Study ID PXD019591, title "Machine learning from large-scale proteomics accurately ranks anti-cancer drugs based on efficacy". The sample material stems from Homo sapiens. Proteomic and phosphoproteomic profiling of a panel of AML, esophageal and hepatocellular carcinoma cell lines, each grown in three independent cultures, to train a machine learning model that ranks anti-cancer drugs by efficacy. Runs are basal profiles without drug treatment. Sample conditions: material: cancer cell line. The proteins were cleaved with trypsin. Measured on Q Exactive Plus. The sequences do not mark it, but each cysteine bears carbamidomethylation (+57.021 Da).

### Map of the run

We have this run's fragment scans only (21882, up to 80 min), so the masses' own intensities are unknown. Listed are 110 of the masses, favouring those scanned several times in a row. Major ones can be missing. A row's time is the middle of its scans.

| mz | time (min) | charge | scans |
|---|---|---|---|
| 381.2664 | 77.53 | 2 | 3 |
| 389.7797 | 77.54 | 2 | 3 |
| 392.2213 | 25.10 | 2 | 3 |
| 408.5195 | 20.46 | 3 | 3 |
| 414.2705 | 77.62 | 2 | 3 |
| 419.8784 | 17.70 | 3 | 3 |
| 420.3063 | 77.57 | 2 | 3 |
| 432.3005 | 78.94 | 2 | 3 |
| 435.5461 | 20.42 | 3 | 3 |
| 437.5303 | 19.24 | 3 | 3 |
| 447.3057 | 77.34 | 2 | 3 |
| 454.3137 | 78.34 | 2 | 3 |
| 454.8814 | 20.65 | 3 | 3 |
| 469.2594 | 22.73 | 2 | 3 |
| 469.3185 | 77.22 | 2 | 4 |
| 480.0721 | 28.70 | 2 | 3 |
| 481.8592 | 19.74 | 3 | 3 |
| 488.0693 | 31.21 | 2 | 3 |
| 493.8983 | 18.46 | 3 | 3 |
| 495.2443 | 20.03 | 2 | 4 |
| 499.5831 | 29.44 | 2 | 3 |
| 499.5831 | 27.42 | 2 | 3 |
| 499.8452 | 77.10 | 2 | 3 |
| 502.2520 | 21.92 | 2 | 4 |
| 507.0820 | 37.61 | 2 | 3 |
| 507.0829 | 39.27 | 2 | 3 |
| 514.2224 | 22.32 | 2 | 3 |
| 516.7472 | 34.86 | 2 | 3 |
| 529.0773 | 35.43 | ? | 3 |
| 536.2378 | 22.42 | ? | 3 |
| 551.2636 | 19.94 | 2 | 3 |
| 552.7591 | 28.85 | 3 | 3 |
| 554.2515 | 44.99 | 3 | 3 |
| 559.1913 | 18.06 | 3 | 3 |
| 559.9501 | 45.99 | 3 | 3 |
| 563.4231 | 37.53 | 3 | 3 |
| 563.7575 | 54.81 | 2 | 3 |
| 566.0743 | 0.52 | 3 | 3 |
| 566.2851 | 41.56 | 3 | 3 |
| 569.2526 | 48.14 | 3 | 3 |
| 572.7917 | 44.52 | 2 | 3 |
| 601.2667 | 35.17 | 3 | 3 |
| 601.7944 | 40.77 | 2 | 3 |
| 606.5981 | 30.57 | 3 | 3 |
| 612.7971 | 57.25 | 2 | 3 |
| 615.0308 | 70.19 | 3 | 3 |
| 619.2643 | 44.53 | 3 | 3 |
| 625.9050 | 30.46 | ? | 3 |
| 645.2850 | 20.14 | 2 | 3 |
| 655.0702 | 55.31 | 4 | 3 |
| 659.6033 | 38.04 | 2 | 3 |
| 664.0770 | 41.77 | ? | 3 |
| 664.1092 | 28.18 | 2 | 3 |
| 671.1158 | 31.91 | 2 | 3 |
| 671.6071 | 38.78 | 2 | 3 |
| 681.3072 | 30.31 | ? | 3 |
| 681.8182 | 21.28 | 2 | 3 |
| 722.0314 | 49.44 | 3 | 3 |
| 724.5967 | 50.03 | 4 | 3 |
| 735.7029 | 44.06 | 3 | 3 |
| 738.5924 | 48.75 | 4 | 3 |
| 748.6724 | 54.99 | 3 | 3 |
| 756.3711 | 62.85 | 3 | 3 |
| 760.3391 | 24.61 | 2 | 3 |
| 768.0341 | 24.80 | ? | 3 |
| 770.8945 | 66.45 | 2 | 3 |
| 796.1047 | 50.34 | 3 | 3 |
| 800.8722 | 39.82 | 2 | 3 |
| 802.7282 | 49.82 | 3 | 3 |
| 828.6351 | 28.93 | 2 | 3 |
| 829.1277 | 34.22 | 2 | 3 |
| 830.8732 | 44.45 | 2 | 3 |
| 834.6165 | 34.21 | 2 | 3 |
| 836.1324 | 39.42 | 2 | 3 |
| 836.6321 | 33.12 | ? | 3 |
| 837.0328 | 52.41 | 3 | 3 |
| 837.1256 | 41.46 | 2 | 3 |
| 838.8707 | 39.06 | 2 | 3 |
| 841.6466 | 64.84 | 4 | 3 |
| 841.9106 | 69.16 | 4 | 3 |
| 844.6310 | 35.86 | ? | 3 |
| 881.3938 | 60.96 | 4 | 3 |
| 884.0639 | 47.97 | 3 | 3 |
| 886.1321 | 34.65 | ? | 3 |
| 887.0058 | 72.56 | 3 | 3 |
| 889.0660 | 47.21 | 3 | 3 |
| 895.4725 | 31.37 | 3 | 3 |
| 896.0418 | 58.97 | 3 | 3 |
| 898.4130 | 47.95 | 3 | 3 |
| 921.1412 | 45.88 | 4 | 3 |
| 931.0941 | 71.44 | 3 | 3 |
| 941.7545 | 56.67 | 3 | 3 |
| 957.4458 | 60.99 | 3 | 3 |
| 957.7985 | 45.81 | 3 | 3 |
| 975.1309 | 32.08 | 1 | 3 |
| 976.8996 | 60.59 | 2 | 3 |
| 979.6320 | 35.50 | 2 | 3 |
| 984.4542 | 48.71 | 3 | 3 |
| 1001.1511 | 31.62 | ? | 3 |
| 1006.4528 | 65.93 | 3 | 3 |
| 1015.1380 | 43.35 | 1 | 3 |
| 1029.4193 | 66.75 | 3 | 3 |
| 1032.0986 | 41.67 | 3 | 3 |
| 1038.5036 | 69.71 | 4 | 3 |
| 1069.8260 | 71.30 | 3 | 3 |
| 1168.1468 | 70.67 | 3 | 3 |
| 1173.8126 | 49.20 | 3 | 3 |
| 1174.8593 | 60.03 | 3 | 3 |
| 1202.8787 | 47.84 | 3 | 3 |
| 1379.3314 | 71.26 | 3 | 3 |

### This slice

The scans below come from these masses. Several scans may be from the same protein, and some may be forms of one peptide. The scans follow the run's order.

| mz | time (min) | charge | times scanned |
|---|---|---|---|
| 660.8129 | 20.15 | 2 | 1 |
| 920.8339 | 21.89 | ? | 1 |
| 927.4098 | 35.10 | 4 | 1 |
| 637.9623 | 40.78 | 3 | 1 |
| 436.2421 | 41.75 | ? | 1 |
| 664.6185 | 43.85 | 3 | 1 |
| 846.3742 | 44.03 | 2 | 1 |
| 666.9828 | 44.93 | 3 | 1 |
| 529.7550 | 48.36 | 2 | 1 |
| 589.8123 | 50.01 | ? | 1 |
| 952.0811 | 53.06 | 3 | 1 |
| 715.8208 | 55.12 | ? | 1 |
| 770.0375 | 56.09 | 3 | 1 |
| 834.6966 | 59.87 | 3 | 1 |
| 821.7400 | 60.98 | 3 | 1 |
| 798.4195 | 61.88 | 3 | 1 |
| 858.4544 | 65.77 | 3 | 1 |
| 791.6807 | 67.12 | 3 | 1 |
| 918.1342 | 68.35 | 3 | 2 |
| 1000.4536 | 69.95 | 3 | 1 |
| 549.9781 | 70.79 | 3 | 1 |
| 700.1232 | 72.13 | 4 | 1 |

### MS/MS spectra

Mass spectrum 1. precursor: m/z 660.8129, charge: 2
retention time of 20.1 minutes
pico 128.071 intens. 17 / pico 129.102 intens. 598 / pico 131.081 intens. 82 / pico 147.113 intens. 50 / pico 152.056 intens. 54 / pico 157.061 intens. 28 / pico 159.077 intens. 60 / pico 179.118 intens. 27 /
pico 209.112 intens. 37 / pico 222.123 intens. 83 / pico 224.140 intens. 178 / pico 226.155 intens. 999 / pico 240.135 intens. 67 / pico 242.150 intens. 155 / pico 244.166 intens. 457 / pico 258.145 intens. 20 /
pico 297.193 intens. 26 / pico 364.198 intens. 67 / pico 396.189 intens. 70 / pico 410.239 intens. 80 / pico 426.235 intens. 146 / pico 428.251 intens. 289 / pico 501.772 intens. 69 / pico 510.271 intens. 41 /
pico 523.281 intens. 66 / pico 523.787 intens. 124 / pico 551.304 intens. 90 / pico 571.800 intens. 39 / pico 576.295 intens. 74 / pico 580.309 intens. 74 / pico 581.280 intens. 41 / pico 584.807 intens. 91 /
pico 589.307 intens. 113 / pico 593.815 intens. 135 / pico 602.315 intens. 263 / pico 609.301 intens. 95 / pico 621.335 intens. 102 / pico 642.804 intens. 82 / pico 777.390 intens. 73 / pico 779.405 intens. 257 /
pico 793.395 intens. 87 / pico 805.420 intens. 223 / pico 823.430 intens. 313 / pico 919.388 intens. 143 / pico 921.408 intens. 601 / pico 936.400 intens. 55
Peak identities: no ion series assigned
Peptide: unknown

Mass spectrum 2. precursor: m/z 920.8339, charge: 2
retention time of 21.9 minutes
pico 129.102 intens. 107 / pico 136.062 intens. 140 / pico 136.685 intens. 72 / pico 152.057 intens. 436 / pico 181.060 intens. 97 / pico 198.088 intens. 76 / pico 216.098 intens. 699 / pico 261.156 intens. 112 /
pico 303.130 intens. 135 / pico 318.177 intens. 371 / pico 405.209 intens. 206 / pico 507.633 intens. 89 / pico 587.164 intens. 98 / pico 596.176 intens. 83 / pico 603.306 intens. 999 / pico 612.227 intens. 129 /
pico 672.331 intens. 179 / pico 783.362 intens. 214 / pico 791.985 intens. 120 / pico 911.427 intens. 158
Peak identities:
- y3 +GGK, 261.156
- y4 +G, 318.177
- y5 +S, 405.209
- y7 +PT, 603.306
- b2 +SQ, 216.098
- b3 +S, 303.130
- y1-H2O, 129.102
- y8-H3PO4, 672.331
- b2-H2O, 198.088
Peptide: SQSS(+79.97)DTEQQS(+79.97)PTSGGGK (prob. 0.40); else SQSSDT(+79.97)EQQS(+79.97)PTSGGGK (prob. 0.40); else SQS(+79.97)SDTEQQS(+79.97)PTSGGGK (prob. 0.05)
Same sequence; the site is what is uncertain.

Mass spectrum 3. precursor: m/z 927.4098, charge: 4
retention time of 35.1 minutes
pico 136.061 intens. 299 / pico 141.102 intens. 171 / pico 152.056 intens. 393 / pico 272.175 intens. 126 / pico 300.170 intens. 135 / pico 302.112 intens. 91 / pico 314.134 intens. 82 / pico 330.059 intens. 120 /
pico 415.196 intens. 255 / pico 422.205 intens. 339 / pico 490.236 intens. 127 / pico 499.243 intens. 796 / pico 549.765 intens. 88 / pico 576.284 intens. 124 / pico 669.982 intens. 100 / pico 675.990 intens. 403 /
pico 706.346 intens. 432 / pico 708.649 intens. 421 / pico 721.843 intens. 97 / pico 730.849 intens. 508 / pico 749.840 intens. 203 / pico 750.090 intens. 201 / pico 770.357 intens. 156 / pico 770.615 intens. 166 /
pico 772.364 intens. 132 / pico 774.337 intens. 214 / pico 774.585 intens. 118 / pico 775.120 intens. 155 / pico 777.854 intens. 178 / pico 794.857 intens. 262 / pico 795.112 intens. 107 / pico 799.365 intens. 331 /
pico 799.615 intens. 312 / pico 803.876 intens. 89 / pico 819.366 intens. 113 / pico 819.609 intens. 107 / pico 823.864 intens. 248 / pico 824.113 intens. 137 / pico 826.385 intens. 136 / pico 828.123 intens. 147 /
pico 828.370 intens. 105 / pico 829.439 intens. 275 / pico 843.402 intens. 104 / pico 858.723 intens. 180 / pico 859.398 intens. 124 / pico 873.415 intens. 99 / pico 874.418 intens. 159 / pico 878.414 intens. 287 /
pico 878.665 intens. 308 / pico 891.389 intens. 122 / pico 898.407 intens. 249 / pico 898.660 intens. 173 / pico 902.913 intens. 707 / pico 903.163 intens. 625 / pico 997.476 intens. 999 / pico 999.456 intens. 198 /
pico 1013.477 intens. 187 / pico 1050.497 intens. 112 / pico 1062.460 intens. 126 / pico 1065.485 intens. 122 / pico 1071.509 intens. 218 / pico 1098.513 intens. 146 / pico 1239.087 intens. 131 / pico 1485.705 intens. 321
Peak identities:
- y8, 706.346
- y9 +H, 843.402
- y9++, 422.205
- y11 +PG, 997.476
- y11++, 499.243
- y12 +T, 1098.513
- y12++, 549.765
- y16++, 730.849
- y22++, 1062.460
- y22+++, 708.649
- y34++++, 823.864
- b2 +IW, 300.170
- b3 +D, 415.196
- y9-NH3, 826.385
- y11-H2O++, 490.236
- y13-H2O++, 576.284
- y16-H2O++, 721.843
- y17-H3PO4++, 772.364
- y22-H3PO4++, 1013.477
- b15-H3PO4, 1485.705
- a2, 272.175
- precursor-H3PO4++++, 902.913
- internal-WD, 302.112
- internal-DPT, 314.134
- y34++++ iso1, 824.113
- precursor-H3PO4++++ iso1, 903.163
Peptide: IWDPTPSHT(+79.97)PAGAATPGRGDT(+79.97)PGHATPGHGGATSSAR (prob. 0.35); else IWDPT(+79.97)PSHTPAGAATPGRGDT(+79.97)PGHATPGHGGATSSAR (prob. 0.25); else IWDPTPS(+79.97)HTPAGAATPGRGDT(+79.97)PGHATPGHGGATSSAR (prob. 0.15); else IWDPTPSHTPAGAAT(+79.97)PGRGDT(+79.97)PGHATPGHGGATSSAR (prob. 0.10)
Same sequence; the site is what is uncertain.

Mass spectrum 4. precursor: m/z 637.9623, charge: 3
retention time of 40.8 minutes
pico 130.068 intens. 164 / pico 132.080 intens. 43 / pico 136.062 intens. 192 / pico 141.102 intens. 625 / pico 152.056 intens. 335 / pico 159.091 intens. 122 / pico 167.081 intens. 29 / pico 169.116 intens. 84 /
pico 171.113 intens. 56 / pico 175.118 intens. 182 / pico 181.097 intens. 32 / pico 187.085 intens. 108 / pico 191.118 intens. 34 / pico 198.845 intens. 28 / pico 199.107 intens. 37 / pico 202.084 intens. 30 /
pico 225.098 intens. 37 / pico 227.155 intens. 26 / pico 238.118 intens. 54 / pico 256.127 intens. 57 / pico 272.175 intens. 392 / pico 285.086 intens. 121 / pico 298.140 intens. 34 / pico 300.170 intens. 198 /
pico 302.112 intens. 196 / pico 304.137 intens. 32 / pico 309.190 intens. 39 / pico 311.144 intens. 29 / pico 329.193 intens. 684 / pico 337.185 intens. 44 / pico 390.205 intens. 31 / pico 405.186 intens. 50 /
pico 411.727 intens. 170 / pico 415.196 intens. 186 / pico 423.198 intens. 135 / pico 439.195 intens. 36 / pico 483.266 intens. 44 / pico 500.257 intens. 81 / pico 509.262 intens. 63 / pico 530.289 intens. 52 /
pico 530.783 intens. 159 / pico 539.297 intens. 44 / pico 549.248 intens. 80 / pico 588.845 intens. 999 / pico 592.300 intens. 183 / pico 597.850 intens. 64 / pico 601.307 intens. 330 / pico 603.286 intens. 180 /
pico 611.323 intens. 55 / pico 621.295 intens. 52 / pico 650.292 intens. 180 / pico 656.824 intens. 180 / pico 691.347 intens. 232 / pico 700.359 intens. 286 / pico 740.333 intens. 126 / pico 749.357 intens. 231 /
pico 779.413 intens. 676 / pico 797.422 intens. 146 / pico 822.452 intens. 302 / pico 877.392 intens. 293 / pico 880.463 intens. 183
Peak identities:
- y1 +R, 175.118
- y3 +PG, 329.193
- y9, 877.392
- y9++, 439.195
- y13++, 650.292
- b2 +IW, 300.170
- b3 +D, 415.196
- y5-H3PO4, 483.266
- y7-H3PO4, 611.323
- y9-H3PO4, 779.413
- y9-H3PO4++, 390.205
- y10-H3PO4, 880.463
- y11-H3PO4++, 509.262
- y11-H2O++, 549.248
- y13-H3PO4++, 601.307
- y15-H3PO4++, 700.359
- y15-H2O++, 740.333
- a2, 272.175
- internal-PT-CO, 171.113
- internal-PT-H2O, 181.097
- internal-PT, 199.107
- internal-SH, 225.098
- internal-WD, 302.112
- internal-TPSH, 423.198
- internal-PTPSHT, 621.295
- immonium W, 159.091
Peptide: IWDPTPSHTPAGAAT(+79.97)PGR (prob. 0.99)

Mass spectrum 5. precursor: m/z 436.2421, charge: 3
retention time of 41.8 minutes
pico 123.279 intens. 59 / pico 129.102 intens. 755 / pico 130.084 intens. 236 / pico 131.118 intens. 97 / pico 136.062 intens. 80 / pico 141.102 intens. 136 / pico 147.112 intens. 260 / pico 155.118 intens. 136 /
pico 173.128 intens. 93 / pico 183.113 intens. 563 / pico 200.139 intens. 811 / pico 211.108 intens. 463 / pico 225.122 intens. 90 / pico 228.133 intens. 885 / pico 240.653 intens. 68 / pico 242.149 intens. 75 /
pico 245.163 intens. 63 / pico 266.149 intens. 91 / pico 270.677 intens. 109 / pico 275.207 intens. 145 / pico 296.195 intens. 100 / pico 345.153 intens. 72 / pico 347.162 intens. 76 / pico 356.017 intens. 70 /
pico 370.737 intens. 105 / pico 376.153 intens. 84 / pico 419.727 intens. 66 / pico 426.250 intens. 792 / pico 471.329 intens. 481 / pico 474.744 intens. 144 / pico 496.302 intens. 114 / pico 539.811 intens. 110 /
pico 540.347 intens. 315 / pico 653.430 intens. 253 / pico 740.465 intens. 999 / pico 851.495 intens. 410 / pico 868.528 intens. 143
Peak identities:
- y1 +K, 147.112
- y2 +K, 275.207
- y4 +PV, 471.329
- y7++ +SLS(+79.97), 419.727
- b2 +LN, 228.133
- y1-H2O, 129.102
- y1-NH3, 130.084
- y5-H3PO4, 540.347
- y5-H3PO4++, 270.677
- y6-H3PO4, 653.430
- y7-H3PO4, 740.465
- y7-H3PO4++, 370.737
- y8-H3PO4, 868.528
- y8-H2O++, 474.744
- b2-NH3, 211.108
- a2, 200.139
- internal-IQ, 242.149
Peptide: LNIQSLS(+79.97)PVKK (prob. 0.98)

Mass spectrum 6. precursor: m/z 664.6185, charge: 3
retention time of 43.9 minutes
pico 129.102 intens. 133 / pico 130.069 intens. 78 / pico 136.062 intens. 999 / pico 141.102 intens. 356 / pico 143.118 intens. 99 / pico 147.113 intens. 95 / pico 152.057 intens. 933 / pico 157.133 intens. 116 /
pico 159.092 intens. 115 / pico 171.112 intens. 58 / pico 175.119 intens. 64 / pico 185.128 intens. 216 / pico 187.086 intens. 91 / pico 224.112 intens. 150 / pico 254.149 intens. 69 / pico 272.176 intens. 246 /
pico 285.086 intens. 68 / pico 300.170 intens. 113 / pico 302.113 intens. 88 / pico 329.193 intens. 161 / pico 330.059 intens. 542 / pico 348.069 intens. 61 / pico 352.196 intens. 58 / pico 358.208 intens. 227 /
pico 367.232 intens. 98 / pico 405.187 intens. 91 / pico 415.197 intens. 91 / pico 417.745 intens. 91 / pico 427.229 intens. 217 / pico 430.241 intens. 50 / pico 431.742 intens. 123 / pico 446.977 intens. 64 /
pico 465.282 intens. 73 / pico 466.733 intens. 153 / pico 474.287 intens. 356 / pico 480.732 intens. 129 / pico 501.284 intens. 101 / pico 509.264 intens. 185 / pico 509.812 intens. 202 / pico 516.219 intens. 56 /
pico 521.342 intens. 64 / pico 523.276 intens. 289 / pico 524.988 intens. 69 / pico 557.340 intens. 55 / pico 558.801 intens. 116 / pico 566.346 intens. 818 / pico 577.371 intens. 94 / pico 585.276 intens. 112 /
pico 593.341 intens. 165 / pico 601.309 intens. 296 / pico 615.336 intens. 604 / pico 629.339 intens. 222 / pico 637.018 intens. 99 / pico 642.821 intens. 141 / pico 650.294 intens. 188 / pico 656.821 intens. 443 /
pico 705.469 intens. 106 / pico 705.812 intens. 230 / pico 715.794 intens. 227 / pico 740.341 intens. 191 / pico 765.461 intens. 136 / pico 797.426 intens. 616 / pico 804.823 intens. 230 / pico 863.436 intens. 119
Against scan 4, the neutral mass is about 79.97 Da heavier. Recurring here: scan 4's b2, b3, y1, y3 and y13++.
Peak identities:
- y1 +R, 175.119
- y3 +PG, 329.193
- y4 +T, 430.241
- y7 +GAA, 629.339
- y9 +PA, 797.426
- y13++, 650.294
- b2 +IW, 300.170
- b3 +D, 415.197
- y11-H3PO4++, 509.264
- y13-H3PO4++, 601.309
- y15-H3PO4++, 740.341
- a2, 272.176
- immonium W, 159.092
Peptide: IWDPT(+79.97)PSHT(+79.97)PAGAATPGR (prob. 0.98)

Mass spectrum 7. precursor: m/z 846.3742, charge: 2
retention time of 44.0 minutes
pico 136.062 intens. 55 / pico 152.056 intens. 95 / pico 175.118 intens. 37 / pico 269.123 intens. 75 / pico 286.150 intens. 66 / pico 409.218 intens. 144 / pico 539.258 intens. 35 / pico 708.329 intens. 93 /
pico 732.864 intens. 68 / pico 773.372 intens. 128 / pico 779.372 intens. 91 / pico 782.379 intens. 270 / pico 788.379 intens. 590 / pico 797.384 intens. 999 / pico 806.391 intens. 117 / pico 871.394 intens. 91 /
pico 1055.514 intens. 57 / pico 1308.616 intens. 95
Peak identities:
- y1 +R, 175.118
- y3 +SF, 409.218
- y6 +PSD, 708.329
- y7 +Y, 871.394
- y9 +AI, 1055.514
- b2 +ER, 286.150
- y12-H3PO4, 1308.616
- y13-H3PO4++, 732.864
- b2-NH3, 269.123
- b5-H3PO4, 539.258
- precursor-H3PO4++, 797.384
Peptide: ERPSS(+79.97)AIYPSDSFR (prob. 0.60); else ERPS(+79.97)SAIYPSDSFR (prob. 0.35)
Same sequence; the site is what is uncertain.

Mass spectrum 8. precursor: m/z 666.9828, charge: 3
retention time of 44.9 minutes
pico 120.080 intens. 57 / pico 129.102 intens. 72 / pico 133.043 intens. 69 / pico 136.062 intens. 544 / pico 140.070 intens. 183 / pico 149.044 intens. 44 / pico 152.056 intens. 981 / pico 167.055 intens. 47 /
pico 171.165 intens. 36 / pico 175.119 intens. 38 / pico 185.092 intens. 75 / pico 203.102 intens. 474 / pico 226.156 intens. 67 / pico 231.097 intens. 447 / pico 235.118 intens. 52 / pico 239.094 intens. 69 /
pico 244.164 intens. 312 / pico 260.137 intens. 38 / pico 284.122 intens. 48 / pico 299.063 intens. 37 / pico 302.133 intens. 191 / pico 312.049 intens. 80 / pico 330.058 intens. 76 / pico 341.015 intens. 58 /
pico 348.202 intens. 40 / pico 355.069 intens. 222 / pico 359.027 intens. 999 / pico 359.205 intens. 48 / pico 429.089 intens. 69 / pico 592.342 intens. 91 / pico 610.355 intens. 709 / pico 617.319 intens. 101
Peak identities:
- y2 +PK, 244.164
- y6, 610.355
- b2 +TE, 231.097
- b3 +A, 302.133
- y1-H2O, 129.102
- y2-H2O, 226.156
- y6-H2O, 592.342
- b3-H2O, 284.122
- a2, 203.102
- internal-PHL, 348.202
- immonium C(cam), 133.043
Peptide: TEAACLSAPHLAS(+79.97)PPATPK (prob. 0.60)

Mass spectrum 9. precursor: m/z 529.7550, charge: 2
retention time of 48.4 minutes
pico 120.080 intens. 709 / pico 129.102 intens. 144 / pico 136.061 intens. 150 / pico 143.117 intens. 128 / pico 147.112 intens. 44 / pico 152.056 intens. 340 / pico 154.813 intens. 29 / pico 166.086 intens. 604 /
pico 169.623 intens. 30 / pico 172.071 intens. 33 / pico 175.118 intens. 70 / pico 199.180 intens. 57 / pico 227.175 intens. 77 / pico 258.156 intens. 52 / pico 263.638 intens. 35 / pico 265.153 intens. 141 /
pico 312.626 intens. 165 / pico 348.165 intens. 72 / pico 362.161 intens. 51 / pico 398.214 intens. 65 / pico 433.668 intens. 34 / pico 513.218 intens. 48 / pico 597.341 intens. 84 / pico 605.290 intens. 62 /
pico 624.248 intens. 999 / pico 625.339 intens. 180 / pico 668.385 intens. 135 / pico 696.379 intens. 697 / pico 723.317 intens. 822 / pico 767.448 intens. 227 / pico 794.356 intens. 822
Peak identities:
- y1 +F, 166.086
- y2 +V, 265.153
- b2 +RT, 258.156
- b5 +S(+79.97)AQ, 624.248
- b5++, 312.626
- b6 +V, 723.317
- b6++, 362.161
- b7 +A, 794.356
- b4-H3PO4, 398.214
- b5-H3PO4++, 263.638
- b6-H3PO4, 625.339
- b7-H3PO4, 696.379
- immonium F, 120.080
Peptide: RTS(+79.97)AQVAVF (prob. 0.95)

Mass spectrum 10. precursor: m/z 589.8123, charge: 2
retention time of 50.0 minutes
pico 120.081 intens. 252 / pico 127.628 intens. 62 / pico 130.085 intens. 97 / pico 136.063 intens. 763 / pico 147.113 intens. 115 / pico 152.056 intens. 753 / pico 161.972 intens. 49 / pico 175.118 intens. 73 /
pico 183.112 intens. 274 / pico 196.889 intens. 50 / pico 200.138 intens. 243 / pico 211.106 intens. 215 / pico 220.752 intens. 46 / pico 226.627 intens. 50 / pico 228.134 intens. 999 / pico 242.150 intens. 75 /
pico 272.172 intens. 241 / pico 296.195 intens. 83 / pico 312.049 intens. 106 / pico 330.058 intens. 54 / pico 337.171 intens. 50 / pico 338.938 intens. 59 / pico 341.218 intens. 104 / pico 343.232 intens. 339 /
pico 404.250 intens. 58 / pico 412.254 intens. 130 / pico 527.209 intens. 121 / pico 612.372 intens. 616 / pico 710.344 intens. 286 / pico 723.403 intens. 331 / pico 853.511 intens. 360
Against scan 5, this peptide measures about 128.09 Da lighter. Recurring here: scan 5's b2 and y1. Shifted by that mass: scan 5's y4 to 343.232 (y3 here).
Peak identities:
- y1 +K, 147.113
- y3 +PV, 343.232
- y6 +SLS(+79.97), 710.344
- b2 +LN, 228.134
- b3 +I, 341.218
- y1-NH3, 130.085
- y4-H3PO4, 412.254
- y6-H3PO4, 612.372
- y8-H3PO4, 853.511
- b2-NH3, 211.106
- a2, 200.138
- internal-IQ, 242.150
Peptide: LNIQSLS(+79.97)PVK (prob. 0.95)

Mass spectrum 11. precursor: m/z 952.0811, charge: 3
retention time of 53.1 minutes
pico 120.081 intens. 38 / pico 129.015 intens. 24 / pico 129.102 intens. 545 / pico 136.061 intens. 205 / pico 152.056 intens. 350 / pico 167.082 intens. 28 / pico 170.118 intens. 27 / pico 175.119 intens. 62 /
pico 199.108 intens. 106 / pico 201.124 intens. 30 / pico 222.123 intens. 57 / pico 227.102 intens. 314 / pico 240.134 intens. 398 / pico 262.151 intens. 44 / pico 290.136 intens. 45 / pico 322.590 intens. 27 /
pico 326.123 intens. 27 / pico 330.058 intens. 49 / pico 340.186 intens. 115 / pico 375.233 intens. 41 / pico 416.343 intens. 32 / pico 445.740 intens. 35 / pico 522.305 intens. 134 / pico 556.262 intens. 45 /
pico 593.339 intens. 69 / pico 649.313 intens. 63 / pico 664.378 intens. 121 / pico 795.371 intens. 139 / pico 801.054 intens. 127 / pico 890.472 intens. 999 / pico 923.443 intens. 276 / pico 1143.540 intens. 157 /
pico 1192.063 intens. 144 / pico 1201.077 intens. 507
Peak identities:
- y1 +R, 175.119
- y2 +S, 262.151
- y3 +L, 375.233
- y4 +F, 522.305
- y5 +A, 593.339
- y6 +A, 664.378
- y8 +PE, 890.472
- y8++, 445.740
- b2-H2O, 240.134
- internal-PEL, 340.186
- immonium F, 120.081
Peptide: EKPELS(+79.97)EPSHLNGPSS(+79.97)DPEAAFLSR (prob. 0.20); else EKPELS(+79.97)EPSHLNGPS(+79.97)SDPEAAFLSR (prob. 0.20); else EKPELSEPSHLNGPS(+79.97)S(+79.97)DPEAAFLSR (prob. 0.15); else EKPELSEPS(+79.97)HLNGPSS(+79.97)DPEAAFLSR (prob. 0.15)
Same sequence; the site is what is uncertain.

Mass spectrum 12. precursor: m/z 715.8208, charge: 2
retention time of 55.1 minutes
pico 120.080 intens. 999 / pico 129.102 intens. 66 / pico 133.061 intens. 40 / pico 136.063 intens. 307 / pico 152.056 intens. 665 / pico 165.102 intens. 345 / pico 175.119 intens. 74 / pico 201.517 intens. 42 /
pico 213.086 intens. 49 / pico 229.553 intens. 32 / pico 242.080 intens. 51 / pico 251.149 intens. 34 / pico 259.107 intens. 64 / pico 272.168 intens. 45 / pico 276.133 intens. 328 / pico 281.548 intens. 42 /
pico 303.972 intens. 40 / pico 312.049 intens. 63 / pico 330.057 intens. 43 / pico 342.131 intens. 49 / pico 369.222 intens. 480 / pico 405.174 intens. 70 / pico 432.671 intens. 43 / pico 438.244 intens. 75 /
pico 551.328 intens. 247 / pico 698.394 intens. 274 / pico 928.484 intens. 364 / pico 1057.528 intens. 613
Peak identities:
- y1 +R, 175.119
- y2 +P, 272.168
- y3 +P, 369.222
- b2 +FQ, 276.133
- b3 +E, 405.174
- y4-H3PO4, 438.244
- y5-H3PO4, 551.328
- y6-H3PO4, 698.394
- y8-H3PO4, 928.484
- y9-H3PO4, 1057.528
- b2-NH3, 259.107
- immonium F, 120.080
Peptide: FQETEFLS(+79.97)PPR (prob. 0.99)

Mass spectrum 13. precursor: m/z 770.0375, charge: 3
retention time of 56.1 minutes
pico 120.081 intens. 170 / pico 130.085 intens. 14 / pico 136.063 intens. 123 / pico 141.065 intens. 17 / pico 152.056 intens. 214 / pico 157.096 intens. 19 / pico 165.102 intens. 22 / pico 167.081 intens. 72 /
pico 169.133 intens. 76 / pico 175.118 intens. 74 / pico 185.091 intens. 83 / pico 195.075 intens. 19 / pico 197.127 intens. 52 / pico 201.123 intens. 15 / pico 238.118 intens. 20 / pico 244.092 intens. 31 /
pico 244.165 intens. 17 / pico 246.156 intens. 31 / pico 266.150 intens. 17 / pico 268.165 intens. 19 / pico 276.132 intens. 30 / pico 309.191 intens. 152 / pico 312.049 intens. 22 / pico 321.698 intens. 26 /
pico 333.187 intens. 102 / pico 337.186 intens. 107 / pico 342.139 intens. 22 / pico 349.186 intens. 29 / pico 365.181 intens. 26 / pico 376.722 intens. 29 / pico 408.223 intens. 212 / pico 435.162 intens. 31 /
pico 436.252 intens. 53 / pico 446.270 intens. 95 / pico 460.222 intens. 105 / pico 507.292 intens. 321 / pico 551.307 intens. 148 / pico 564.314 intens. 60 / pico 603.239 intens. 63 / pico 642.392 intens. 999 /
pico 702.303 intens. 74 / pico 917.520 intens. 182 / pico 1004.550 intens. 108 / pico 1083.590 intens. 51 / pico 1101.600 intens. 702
Peak identities:
- y1 +R, 175.118
- y2 +A, 246.156
- y3 +S, 333.187
- y4 +L, 446.270
- y6 +PV, 642.392
- y6++, 321.698
- y8 +FQ, 917.520
- y9 +S, 1004.550
- y10 +P, 1101.600
- y10++, 551.307
- b4, 435.162
- y7-H2O++, 376.722
- y10-H2O, 1083.590
- b2-H3PO4, 141.065
- b3-H3PO4, 238.118
- b4-H3PO4, 337.186
- b5-H3PO4, 408.223
- b6-H3PO4, 507.292
- b7-H3PO4, 564.314
- internal-VG, 157.096
- internal-PS-H2O, 167.081
- internal-PV-CO, 169.133
- internal-PS, 185.091
- internal-PV, 197.127
- internal-LS, 201.123
- internal-GAD, 244.092
- internal-PVA, 268.165
- internal-FQ, 276.132
- immonium F, 120.081
Peptide: AS(+79.97)PVAVGSSGAGADPSFQPVLSAR (prob. 0.99)

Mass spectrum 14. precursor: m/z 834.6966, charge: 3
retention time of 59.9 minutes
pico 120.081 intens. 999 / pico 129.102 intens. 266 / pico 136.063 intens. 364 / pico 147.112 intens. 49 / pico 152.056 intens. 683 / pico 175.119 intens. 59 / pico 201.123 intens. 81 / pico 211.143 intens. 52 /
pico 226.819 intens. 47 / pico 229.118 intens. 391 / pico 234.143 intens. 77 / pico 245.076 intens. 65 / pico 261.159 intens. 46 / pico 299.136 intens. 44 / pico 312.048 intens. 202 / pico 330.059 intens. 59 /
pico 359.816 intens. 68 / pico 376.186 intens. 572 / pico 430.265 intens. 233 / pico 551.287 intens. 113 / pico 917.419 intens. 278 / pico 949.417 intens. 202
Peak identities:
- y1 +K, 147.112
- y2 +S, 234.143
- y4 +PV, 430.265
- y5++ +S(+79.97), 299.136
- b2 +LD, 229.118
- b3 +F, 376.186
- y1-H2O, 129.102
- a2, 201.123
- internal-LP, 211.143
- internal-FL, 261.159
- immonium F, 120.081
Peptide: LDFLPEMM(+15.99)VDHCSLNSS(+79.97)PVSK (prob. 0.35); else LDFLPEM(+15.99)MVDHCSLNSS(+79.97)PVSK (prob. 0.35); else LDFLPEM(+15.99)MVDHCSLNS(+79.97)SPVSK (prob. 0.10); else LDFLPEM(+15.99)MVDHCS(+79.97)LNSSPVSK (prob. 0.05)
Same sequence; the site is what is uncertain.

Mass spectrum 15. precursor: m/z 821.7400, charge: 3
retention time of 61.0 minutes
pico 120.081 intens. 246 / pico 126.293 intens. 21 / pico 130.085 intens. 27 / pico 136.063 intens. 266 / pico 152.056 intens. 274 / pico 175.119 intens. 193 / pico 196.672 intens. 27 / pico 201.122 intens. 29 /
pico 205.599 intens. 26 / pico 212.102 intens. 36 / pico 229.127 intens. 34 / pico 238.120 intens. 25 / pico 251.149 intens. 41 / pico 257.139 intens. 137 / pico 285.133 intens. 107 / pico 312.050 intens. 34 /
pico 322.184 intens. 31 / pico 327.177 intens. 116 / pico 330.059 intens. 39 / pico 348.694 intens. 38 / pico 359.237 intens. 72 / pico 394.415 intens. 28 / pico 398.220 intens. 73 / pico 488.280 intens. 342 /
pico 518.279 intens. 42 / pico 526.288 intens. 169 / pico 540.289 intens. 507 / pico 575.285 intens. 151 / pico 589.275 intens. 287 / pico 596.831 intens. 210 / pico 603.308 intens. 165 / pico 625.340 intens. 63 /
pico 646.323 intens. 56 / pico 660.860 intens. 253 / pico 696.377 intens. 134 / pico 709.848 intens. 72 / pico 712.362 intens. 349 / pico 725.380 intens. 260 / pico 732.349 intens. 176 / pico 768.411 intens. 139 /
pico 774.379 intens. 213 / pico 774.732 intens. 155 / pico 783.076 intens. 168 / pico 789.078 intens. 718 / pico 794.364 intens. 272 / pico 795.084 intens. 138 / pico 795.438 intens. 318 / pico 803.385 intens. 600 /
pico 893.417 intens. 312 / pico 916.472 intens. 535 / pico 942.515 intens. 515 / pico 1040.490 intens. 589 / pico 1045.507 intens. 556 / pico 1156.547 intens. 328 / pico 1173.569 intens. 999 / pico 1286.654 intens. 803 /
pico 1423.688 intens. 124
Peak identities:
- y1 +R, 175.119
- y3 +LA, 359.237
- y4 +E, 488.280
- y5 +D, 603.308
- y6 +E, 732.349
- y7 +A, 803.385
- y8 +I, 916.472
- y9 +E, 1045.507
- y10 +Q, 1173.569
- y11 +L, 1286.654
- y12++ +H, 712.362
- b8, 893.417
- b9 +F, 1040.490
- b10++ +H, 589.275
- b12++ +LQ, 709.848
- b13++ +E, 774.379
- y2-NH3, 229.127
- y10-NH3, 1156.547
- b3-H3PO4, 327.177
- b6-H3PO4, 625.340
- b7-H3PO4, 696.377
- b7-H3PO4++, 348.694
- b8-H3PO4, 795.438
- b9-H3PO4, 942.515
- b10-H3PO4++, 540.289
- b11-H3PO4++, 596.831
- b12-H3PO4++, 660.860
- b13-H3PO4++, 725.380
- precursor-H3PO4+++, 789.078
- internal-HL, 251.149
- internal-FH-CO, 257.139
- internal-FH, 285.133
- internal-FHL, 398.220
- immonium F, 120.081
Peptide: RTS(+79.97)AQVAVFHLQEIAEDELAR (prob. 0.65); else RT(+79.97)SAQVAVFHLQEIAEDELAR (prob. 0.35)
Same sequence; the site is what is uncertain.

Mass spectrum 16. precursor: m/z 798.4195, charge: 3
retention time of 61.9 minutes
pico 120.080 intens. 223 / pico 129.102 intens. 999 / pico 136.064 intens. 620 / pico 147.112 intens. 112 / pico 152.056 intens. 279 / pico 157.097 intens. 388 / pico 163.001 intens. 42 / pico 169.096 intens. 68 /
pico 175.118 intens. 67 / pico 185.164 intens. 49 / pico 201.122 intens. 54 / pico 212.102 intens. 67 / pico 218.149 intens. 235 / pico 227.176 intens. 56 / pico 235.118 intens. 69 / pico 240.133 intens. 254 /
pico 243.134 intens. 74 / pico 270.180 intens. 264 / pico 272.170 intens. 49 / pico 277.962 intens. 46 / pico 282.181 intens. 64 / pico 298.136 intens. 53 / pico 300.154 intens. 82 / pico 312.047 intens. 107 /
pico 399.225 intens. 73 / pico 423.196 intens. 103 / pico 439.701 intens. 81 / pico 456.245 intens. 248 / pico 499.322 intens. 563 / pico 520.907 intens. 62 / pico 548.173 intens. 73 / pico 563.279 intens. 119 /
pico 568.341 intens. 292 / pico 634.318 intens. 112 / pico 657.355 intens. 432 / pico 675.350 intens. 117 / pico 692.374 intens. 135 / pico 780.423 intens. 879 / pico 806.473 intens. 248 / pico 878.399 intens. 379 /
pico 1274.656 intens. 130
Peak identities: no ion series assigned
Peptide: none found

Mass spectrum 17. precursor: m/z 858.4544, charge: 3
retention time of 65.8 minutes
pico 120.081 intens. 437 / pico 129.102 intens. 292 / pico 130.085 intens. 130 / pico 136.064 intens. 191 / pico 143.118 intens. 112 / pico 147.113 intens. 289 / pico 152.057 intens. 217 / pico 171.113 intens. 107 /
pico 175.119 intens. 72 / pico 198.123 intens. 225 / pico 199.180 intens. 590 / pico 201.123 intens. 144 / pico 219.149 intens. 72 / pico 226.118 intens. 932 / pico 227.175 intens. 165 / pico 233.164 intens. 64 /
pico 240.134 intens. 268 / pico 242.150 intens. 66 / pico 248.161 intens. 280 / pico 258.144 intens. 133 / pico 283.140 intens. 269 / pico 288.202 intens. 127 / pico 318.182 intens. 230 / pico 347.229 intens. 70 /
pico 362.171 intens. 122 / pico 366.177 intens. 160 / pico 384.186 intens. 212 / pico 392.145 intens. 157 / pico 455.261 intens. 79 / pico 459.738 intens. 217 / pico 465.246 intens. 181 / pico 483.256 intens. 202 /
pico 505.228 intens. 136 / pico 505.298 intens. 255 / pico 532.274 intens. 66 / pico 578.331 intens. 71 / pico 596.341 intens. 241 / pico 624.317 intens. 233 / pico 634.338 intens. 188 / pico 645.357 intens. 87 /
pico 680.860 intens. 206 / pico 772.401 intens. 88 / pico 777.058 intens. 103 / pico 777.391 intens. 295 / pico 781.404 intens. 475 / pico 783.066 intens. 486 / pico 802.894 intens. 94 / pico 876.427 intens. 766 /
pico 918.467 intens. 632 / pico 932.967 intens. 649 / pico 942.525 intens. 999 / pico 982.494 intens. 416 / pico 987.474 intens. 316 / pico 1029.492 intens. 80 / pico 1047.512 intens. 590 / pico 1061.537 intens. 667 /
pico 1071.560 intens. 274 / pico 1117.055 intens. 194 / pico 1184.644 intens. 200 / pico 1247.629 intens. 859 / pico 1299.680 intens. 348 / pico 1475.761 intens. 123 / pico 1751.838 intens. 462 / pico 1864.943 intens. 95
Peak identities:
- y1 +K, 147.113
- y2 +T, 248.161
- y3 +V, 347.229
- y5 +GT, 505.298
- y6 +E, 634.338
- y7 +F, 781.404
- y8 +H, 918.467
- y8++, 459.738
- y9 +E, 1047.512
- y11 +SI, 1247.629
- y11++, 624.317
- y12++ +I, 680.860
- y14++ +ED, 802.894
- y15 +F, 1751.838
- y15++, 876.427
- y16 +I, 1864.943
- y16++, 932.967
- y17++ +V, 982.494
- y19++ +GT, 1061.537
- y21+++ +PQ, 783.066
- b2 +LL, 227.175
- y1-H2O, 129.102
- y1-NH3, 130.085
- y9-H2O, 1029.492
- y20-NH3++, 1117.055
- a2, 199.180
- internal-PQ-CO, 198.123
- internal-TV, 201.123
- internal-PQ, 226.118
- internal-GTV-H2O, 240.134
- internal-GTV, 258.144
- internal-PQG, 283.140
- internal-PQGT, 384.186
- internal-FED, 392.145
- internal-PQGTV, 483.256
- internal-IFED, 505.228
- internal-PQGTVI, 596.341
- immonium F, 120.081
Peptide: LLPQGTVIFEDISIEHFEGTVTK (prob. 0.99)

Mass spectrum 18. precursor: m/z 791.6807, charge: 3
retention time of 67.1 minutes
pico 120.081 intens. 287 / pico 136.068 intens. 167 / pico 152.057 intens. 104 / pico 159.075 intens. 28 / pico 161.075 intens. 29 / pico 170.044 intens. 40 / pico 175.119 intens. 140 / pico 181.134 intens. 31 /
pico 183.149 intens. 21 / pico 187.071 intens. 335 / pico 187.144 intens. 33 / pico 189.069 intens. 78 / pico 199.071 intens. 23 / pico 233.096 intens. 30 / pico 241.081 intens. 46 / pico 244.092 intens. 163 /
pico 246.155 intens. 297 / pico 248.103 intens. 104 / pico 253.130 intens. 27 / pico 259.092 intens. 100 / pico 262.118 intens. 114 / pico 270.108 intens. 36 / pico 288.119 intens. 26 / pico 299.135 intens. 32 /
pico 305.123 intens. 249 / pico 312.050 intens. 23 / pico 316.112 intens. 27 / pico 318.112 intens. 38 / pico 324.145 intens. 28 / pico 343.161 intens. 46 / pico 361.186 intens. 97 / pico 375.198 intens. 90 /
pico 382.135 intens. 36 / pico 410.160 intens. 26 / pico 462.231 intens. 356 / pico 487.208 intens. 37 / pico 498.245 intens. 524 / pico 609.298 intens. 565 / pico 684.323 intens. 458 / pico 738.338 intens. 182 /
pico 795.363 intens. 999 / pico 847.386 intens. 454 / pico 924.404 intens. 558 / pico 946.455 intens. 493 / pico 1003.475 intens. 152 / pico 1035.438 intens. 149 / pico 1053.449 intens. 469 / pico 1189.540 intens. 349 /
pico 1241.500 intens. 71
Peak identities:
- y1 +R, 175.119
- y2 +A, 246.155
- y3 +E, 375.198
- y4 +S, 462.231
- y5 +F, 609.298
- y6 +E, 738.338
- y7 +G, 795.363
- y8 +E, 924.404
- y9 +E, 1053.449
- y11 +GM, 1241.500
- b2 +(+43.01)-AF, 262.118
- b3 +V, 361.186
- b4 +H, 498.245
- b5 +W, 684.323
- b6 +Y, 847.386
- b7 +V, 946.455
- b8 +G, 1003.475
- b10 +EG, 1189.540
- y9-H2O, 1035.438
- internal-GE-CO, 159.075
- internal-GM-CO, 161.075
- internal-GE, 187.071
- internal-GM, 189.069
- internal-EE-H2O, 241.081
- internal-GEG, 244.092
- internal-EE, 259.092
- internal-SEA-H2O, 270.108
- internal-SEA, 288.119
- internal-EEG, 316.112
- internal-EGM, 318.112
- internal-HW, 324.145
- internal-VGEG, 343.161
- internal-HWY, 487.208
- immonium F, 120.081
Peptide: (+43.01)-AFVHWYVGEGMEEGEFSEAR (prob. 0.90)

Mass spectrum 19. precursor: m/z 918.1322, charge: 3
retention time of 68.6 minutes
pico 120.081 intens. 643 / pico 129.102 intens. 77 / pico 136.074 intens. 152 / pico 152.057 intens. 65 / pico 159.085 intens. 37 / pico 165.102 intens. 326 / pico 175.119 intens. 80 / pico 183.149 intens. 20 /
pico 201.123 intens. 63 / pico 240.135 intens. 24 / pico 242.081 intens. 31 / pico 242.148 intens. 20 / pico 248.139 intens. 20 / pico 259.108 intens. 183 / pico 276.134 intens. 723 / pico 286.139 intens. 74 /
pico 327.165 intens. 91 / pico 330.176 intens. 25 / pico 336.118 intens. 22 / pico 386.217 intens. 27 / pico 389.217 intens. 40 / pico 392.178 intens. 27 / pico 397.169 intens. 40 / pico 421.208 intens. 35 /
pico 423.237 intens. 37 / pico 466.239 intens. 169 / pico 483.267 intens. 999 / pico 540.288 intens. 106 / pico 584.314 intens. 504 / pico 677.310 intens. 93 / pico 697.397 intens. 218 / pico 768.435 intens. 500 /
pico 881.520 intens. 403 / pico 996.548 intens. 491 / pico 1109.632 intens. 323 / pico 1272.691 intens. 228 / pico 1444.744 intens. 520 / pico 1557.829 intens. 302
Peak identities:
- y1 +R, 175.119
- y3 +PN, 386.217
- y4 +P, 483.267
- y5 +T, 584.314
- y6 +I, 697.397
- y7 +A, 768.435
- y8 +I, 881.520
- y9 +D, 996.548
- y10 +L, 1109.632
- y11 +Y, 1272.691
- y13 +GD, 1444.744
- y14 +I, 1557.829
- y4-NH3, 466.239
- internal-LQ, 242.148
- internal-FQ-CO, 248.139
- internal-FQ, 276.134
- internal-IGD, 286.139
- internal-GDY, 336.118
- internal-FQI, 389.217
- internal-DYL, 392.178
- immonium F, 120.081
- immonium Y, 136.074
Peptide: SM(+15.99)TLQSQKFQIGDYLDIAITPPNR (prob. 0.99)

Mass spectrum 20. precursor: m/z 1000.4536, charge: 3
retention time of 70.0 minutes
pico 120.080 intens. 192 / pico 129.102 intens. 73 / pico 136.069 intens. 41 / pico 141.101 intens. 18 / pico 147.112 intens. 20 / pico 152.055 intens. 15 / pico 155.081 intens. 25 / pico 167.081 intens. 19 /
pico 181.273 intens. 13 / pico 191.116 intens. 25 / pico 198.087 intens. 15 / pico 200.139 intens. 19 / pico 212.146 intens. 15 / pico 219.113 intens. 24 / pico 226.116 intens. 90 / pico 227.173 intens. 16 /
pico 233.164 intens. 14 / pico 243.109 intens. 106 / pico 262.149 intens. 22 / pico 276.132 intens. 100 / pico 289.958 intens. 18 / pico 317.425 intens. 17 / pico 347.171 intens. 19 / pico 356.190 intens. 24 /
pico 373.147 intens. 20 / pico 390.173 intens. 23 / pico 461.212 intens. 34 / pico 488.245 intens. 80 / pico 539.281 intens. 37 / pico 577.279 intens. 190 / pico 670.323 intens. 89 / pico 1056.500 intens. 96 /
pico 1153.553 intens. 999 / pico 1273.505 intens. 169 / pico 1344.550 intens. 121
Peak identities:
- y1 +K, 147.112
- y5, 539.281
- y6 +M, 670.323
- y10, 1056.500
- y11 +P, 1153.553
- y11++, 577.279
- b11, 1273.505
- b12 +A, 1344.550
- y1-H2O, 129.102
- y2-H2O, 200.139
- internal-PG, 155.081
- internal-AF-CO, 191.116
- internal-AF, 219.113
- internal-QN, 243.109
- internal-FQ, 276.132
- internal-AFQ, 347.171
- internal-QNI, 356.190
- internal-FQN, 390.173
- internal-AFQN, 461.212
- immonium F, 120.080
Peptide: SVEERDSGS(+79.97)FVAFQNIPGSELMSSFAK (prob. 0.35); else SVEERDS(+79.97)GSFVAFQNIPGSELMSSFAK (prob. 0.35); else S(+79.97)VEERDSGSFVAFQNIPGSELMSSFAK (prob. 0.20)
Same sequence; the site is what is uncertain.

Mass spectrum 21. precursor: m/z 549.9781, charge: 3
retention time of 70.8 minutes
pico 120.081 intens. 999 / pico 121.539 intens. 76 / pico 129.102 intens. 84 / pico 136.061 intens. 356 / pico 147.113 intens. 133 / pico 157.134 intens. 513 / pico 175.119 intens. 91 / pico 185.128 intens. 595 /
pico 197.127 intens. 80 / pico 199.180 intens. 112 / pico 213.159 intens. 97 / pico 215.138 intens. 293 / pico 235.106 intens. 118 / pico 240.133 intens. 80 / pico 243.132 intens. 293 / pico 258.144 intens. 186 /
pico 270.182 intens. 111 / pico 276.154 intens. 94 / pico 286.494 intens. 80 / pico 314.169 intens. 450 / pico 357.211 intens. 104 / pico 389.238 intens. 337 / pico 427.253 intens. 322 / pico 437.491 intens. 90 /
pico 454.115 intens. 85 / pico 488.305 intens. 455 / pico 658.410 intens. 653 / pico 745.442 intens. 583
Peak identities:
- y1 +K, 147.113
- y2 +E, 276.154
- y3 +L, 389.238
- y4 +V, 488.305
- y6 +GI, 658.410
- y7 +S, 745.442
- b2 +AL, 185.128
- b3 +E, 314.169
- b4 +I, 427.253
- y1-H2O, 129.102
- y2-H2O, 258.144
- a2, 157.134
- internal-IT-H2O, 197.127
- internal-IV, 213.159
- internal-IT, 215.138
- internal-FS, 235.106
- internal-LE, 243.132
- internal-GIV, 270.182
- internal-SGIV, 357.211
- immonium F, 120.081
Peptide: ALEIITDFSGIVLEK (prob. 0.99)

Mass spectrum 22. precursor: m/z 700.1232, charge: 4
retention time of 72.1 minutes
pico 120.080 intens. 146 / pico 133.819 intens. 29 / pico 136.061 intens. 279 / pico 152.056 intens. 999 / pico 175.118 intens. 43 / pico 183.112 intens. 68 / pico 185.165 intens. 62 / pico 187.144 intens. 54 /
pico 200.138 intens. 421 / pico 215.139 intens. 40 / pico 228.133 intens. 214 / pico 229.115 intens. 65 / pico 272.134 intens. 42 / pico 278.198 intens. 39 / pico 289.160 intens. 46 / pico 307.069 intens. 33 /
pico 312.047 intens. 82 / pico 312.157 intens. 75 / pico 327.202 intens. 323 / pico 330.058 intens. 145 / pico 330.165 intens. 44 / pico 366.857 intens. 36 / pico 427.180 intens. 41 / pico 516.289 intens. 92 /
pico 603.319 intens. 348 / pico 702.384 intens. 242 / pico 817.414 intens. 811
Peak identities:
- y1 +R, 175.118
- y2 +N, 289.160
- y4 +NL, 516.289
- y5 +S, 603.319
- y6 +V, 702.384
- y7 +D, 817.414
- b2 +NL, 228.133
- b3 +V, 327.202
- y2-NH3, 272.134
- a2, 200.138
- internal-LT-CO, 187.144
- internal-LT, 215.139
- internal-LDT, 330.165
- immonium F, 120.080
Peptide: NLVLTGFSHIDLIDLDTIDVSNLNR (prob. 0.90)

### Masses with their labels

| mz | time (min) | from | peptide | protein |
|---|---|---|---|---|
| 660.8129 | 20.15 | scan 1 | unknown | - |
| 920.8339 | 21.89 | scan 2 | SQSS(+79.97)DTEQQS(+79.97)PTSGGGK (site uncertain) | EIF4B |
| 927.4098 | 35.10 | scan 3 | IWDPTPSHT(+79.97)PAGAATPGRGDT(+79.97)PGHATPGHGGATSSAR (site uncertain) | SF3B1 |
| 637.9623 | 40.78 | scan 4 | IWDPTPSHTPAGAAT(+79.97)PGR | SF3B1 |
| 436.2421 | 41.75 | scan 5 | LNIQSLS(+79.97)PVKK | PRX |
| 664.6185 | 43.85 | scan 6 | IWDPT(+79.97)PSHT(+79.97)PAGAATPGR | SF3B1 |
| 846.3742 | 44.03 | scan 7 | ERPSS(+79.97)AIYPSDSFR (site uncertain) | ARHGEF2 |
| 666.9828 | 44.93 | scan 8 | TEAACLSAPHLAS(+79.97)PPATPK (uncertain) | AHDC1, if the peptide is right |
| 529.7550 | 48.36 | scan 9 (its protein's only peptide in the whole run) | RTS(+79.97)AQVAVF | ZNF512B (rests on one peptide) |
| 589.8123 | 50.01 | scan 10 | LNIQSLS(+79.97)PVK | PRX |
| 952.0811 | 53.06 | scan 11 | EKPELS(+79.97)EPSHLNGPSS(+79.97)DPEAAFLSR (only a guess) | WNK1, if the peptide is right |
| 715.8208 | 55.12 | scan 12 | FQETEFLS(+79.97)PPR | TMPO |
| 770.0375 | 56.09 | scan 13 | AS(+79.97)PVAVGSSGAGADPSFQPVLSAR | AHDC1 |
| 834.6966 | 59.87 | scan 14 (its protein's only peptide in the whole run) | LDFLPEMM(+15.99)VDHCSLNSS(+79.97)PVSK (site uncertain) | CELF1 (rests on one peptide) |
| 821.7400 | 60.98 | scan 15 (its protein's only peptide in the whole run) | RTS(+79.97)AQVAVFHLQEIAEDELAR (site uncertain) | ZNF512B (rests on one peptide) |
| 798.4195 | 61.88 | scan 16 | unknown | - |
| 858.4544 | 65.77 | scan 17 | LLPQGTVIFEDISIEHFEGTVTK | CSDE1 |
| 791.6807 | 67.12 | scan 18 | (+43.01)-AFVHWYVGEGMEEGEFSEAR | TUBA1B (or a close relative) |
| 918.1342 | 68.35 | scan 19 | SM(+15.99)TLQSQKFQIGDYLDIAITPPNR | SAP18 |
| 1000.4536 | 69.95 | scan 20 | SVEERDSGS(+79.97)FVAFQNIPGSELMSSFAK (site uncertain) | TMPO |
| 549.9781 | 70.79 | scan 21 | ALEIITDFSGIVLEK | GTF3C3 |
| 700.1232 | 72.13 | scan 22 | NLVLTGFSHIDLIDLDTIDVSNLNR | UBA2 |

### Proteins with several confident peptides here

- Scans 3, 4 and 6: 2 peptides of Splicing factor 3B subunit 1 (SF3B1, O75533). These scans cover residues 253-289 of its 1304 residues.
- Scans 5 and 10: 2 peptides of Periaxin (PRX, Q9BXM0). These scans cover residues 127-137 of its 1461 residues.
- Scans 9 and 15: 2 peptides of Zinc finger protein 512B (ZNF512B, Q96KM6). These scans cover residues 684-704 of its 892 residues.
- Scans 12 and 20: 2 peptides of Lamina-associated polypeptide 2, isoform alpha (TMPO, P42166). These scans cover residues 417-427 and 436-462 of its 694 residues.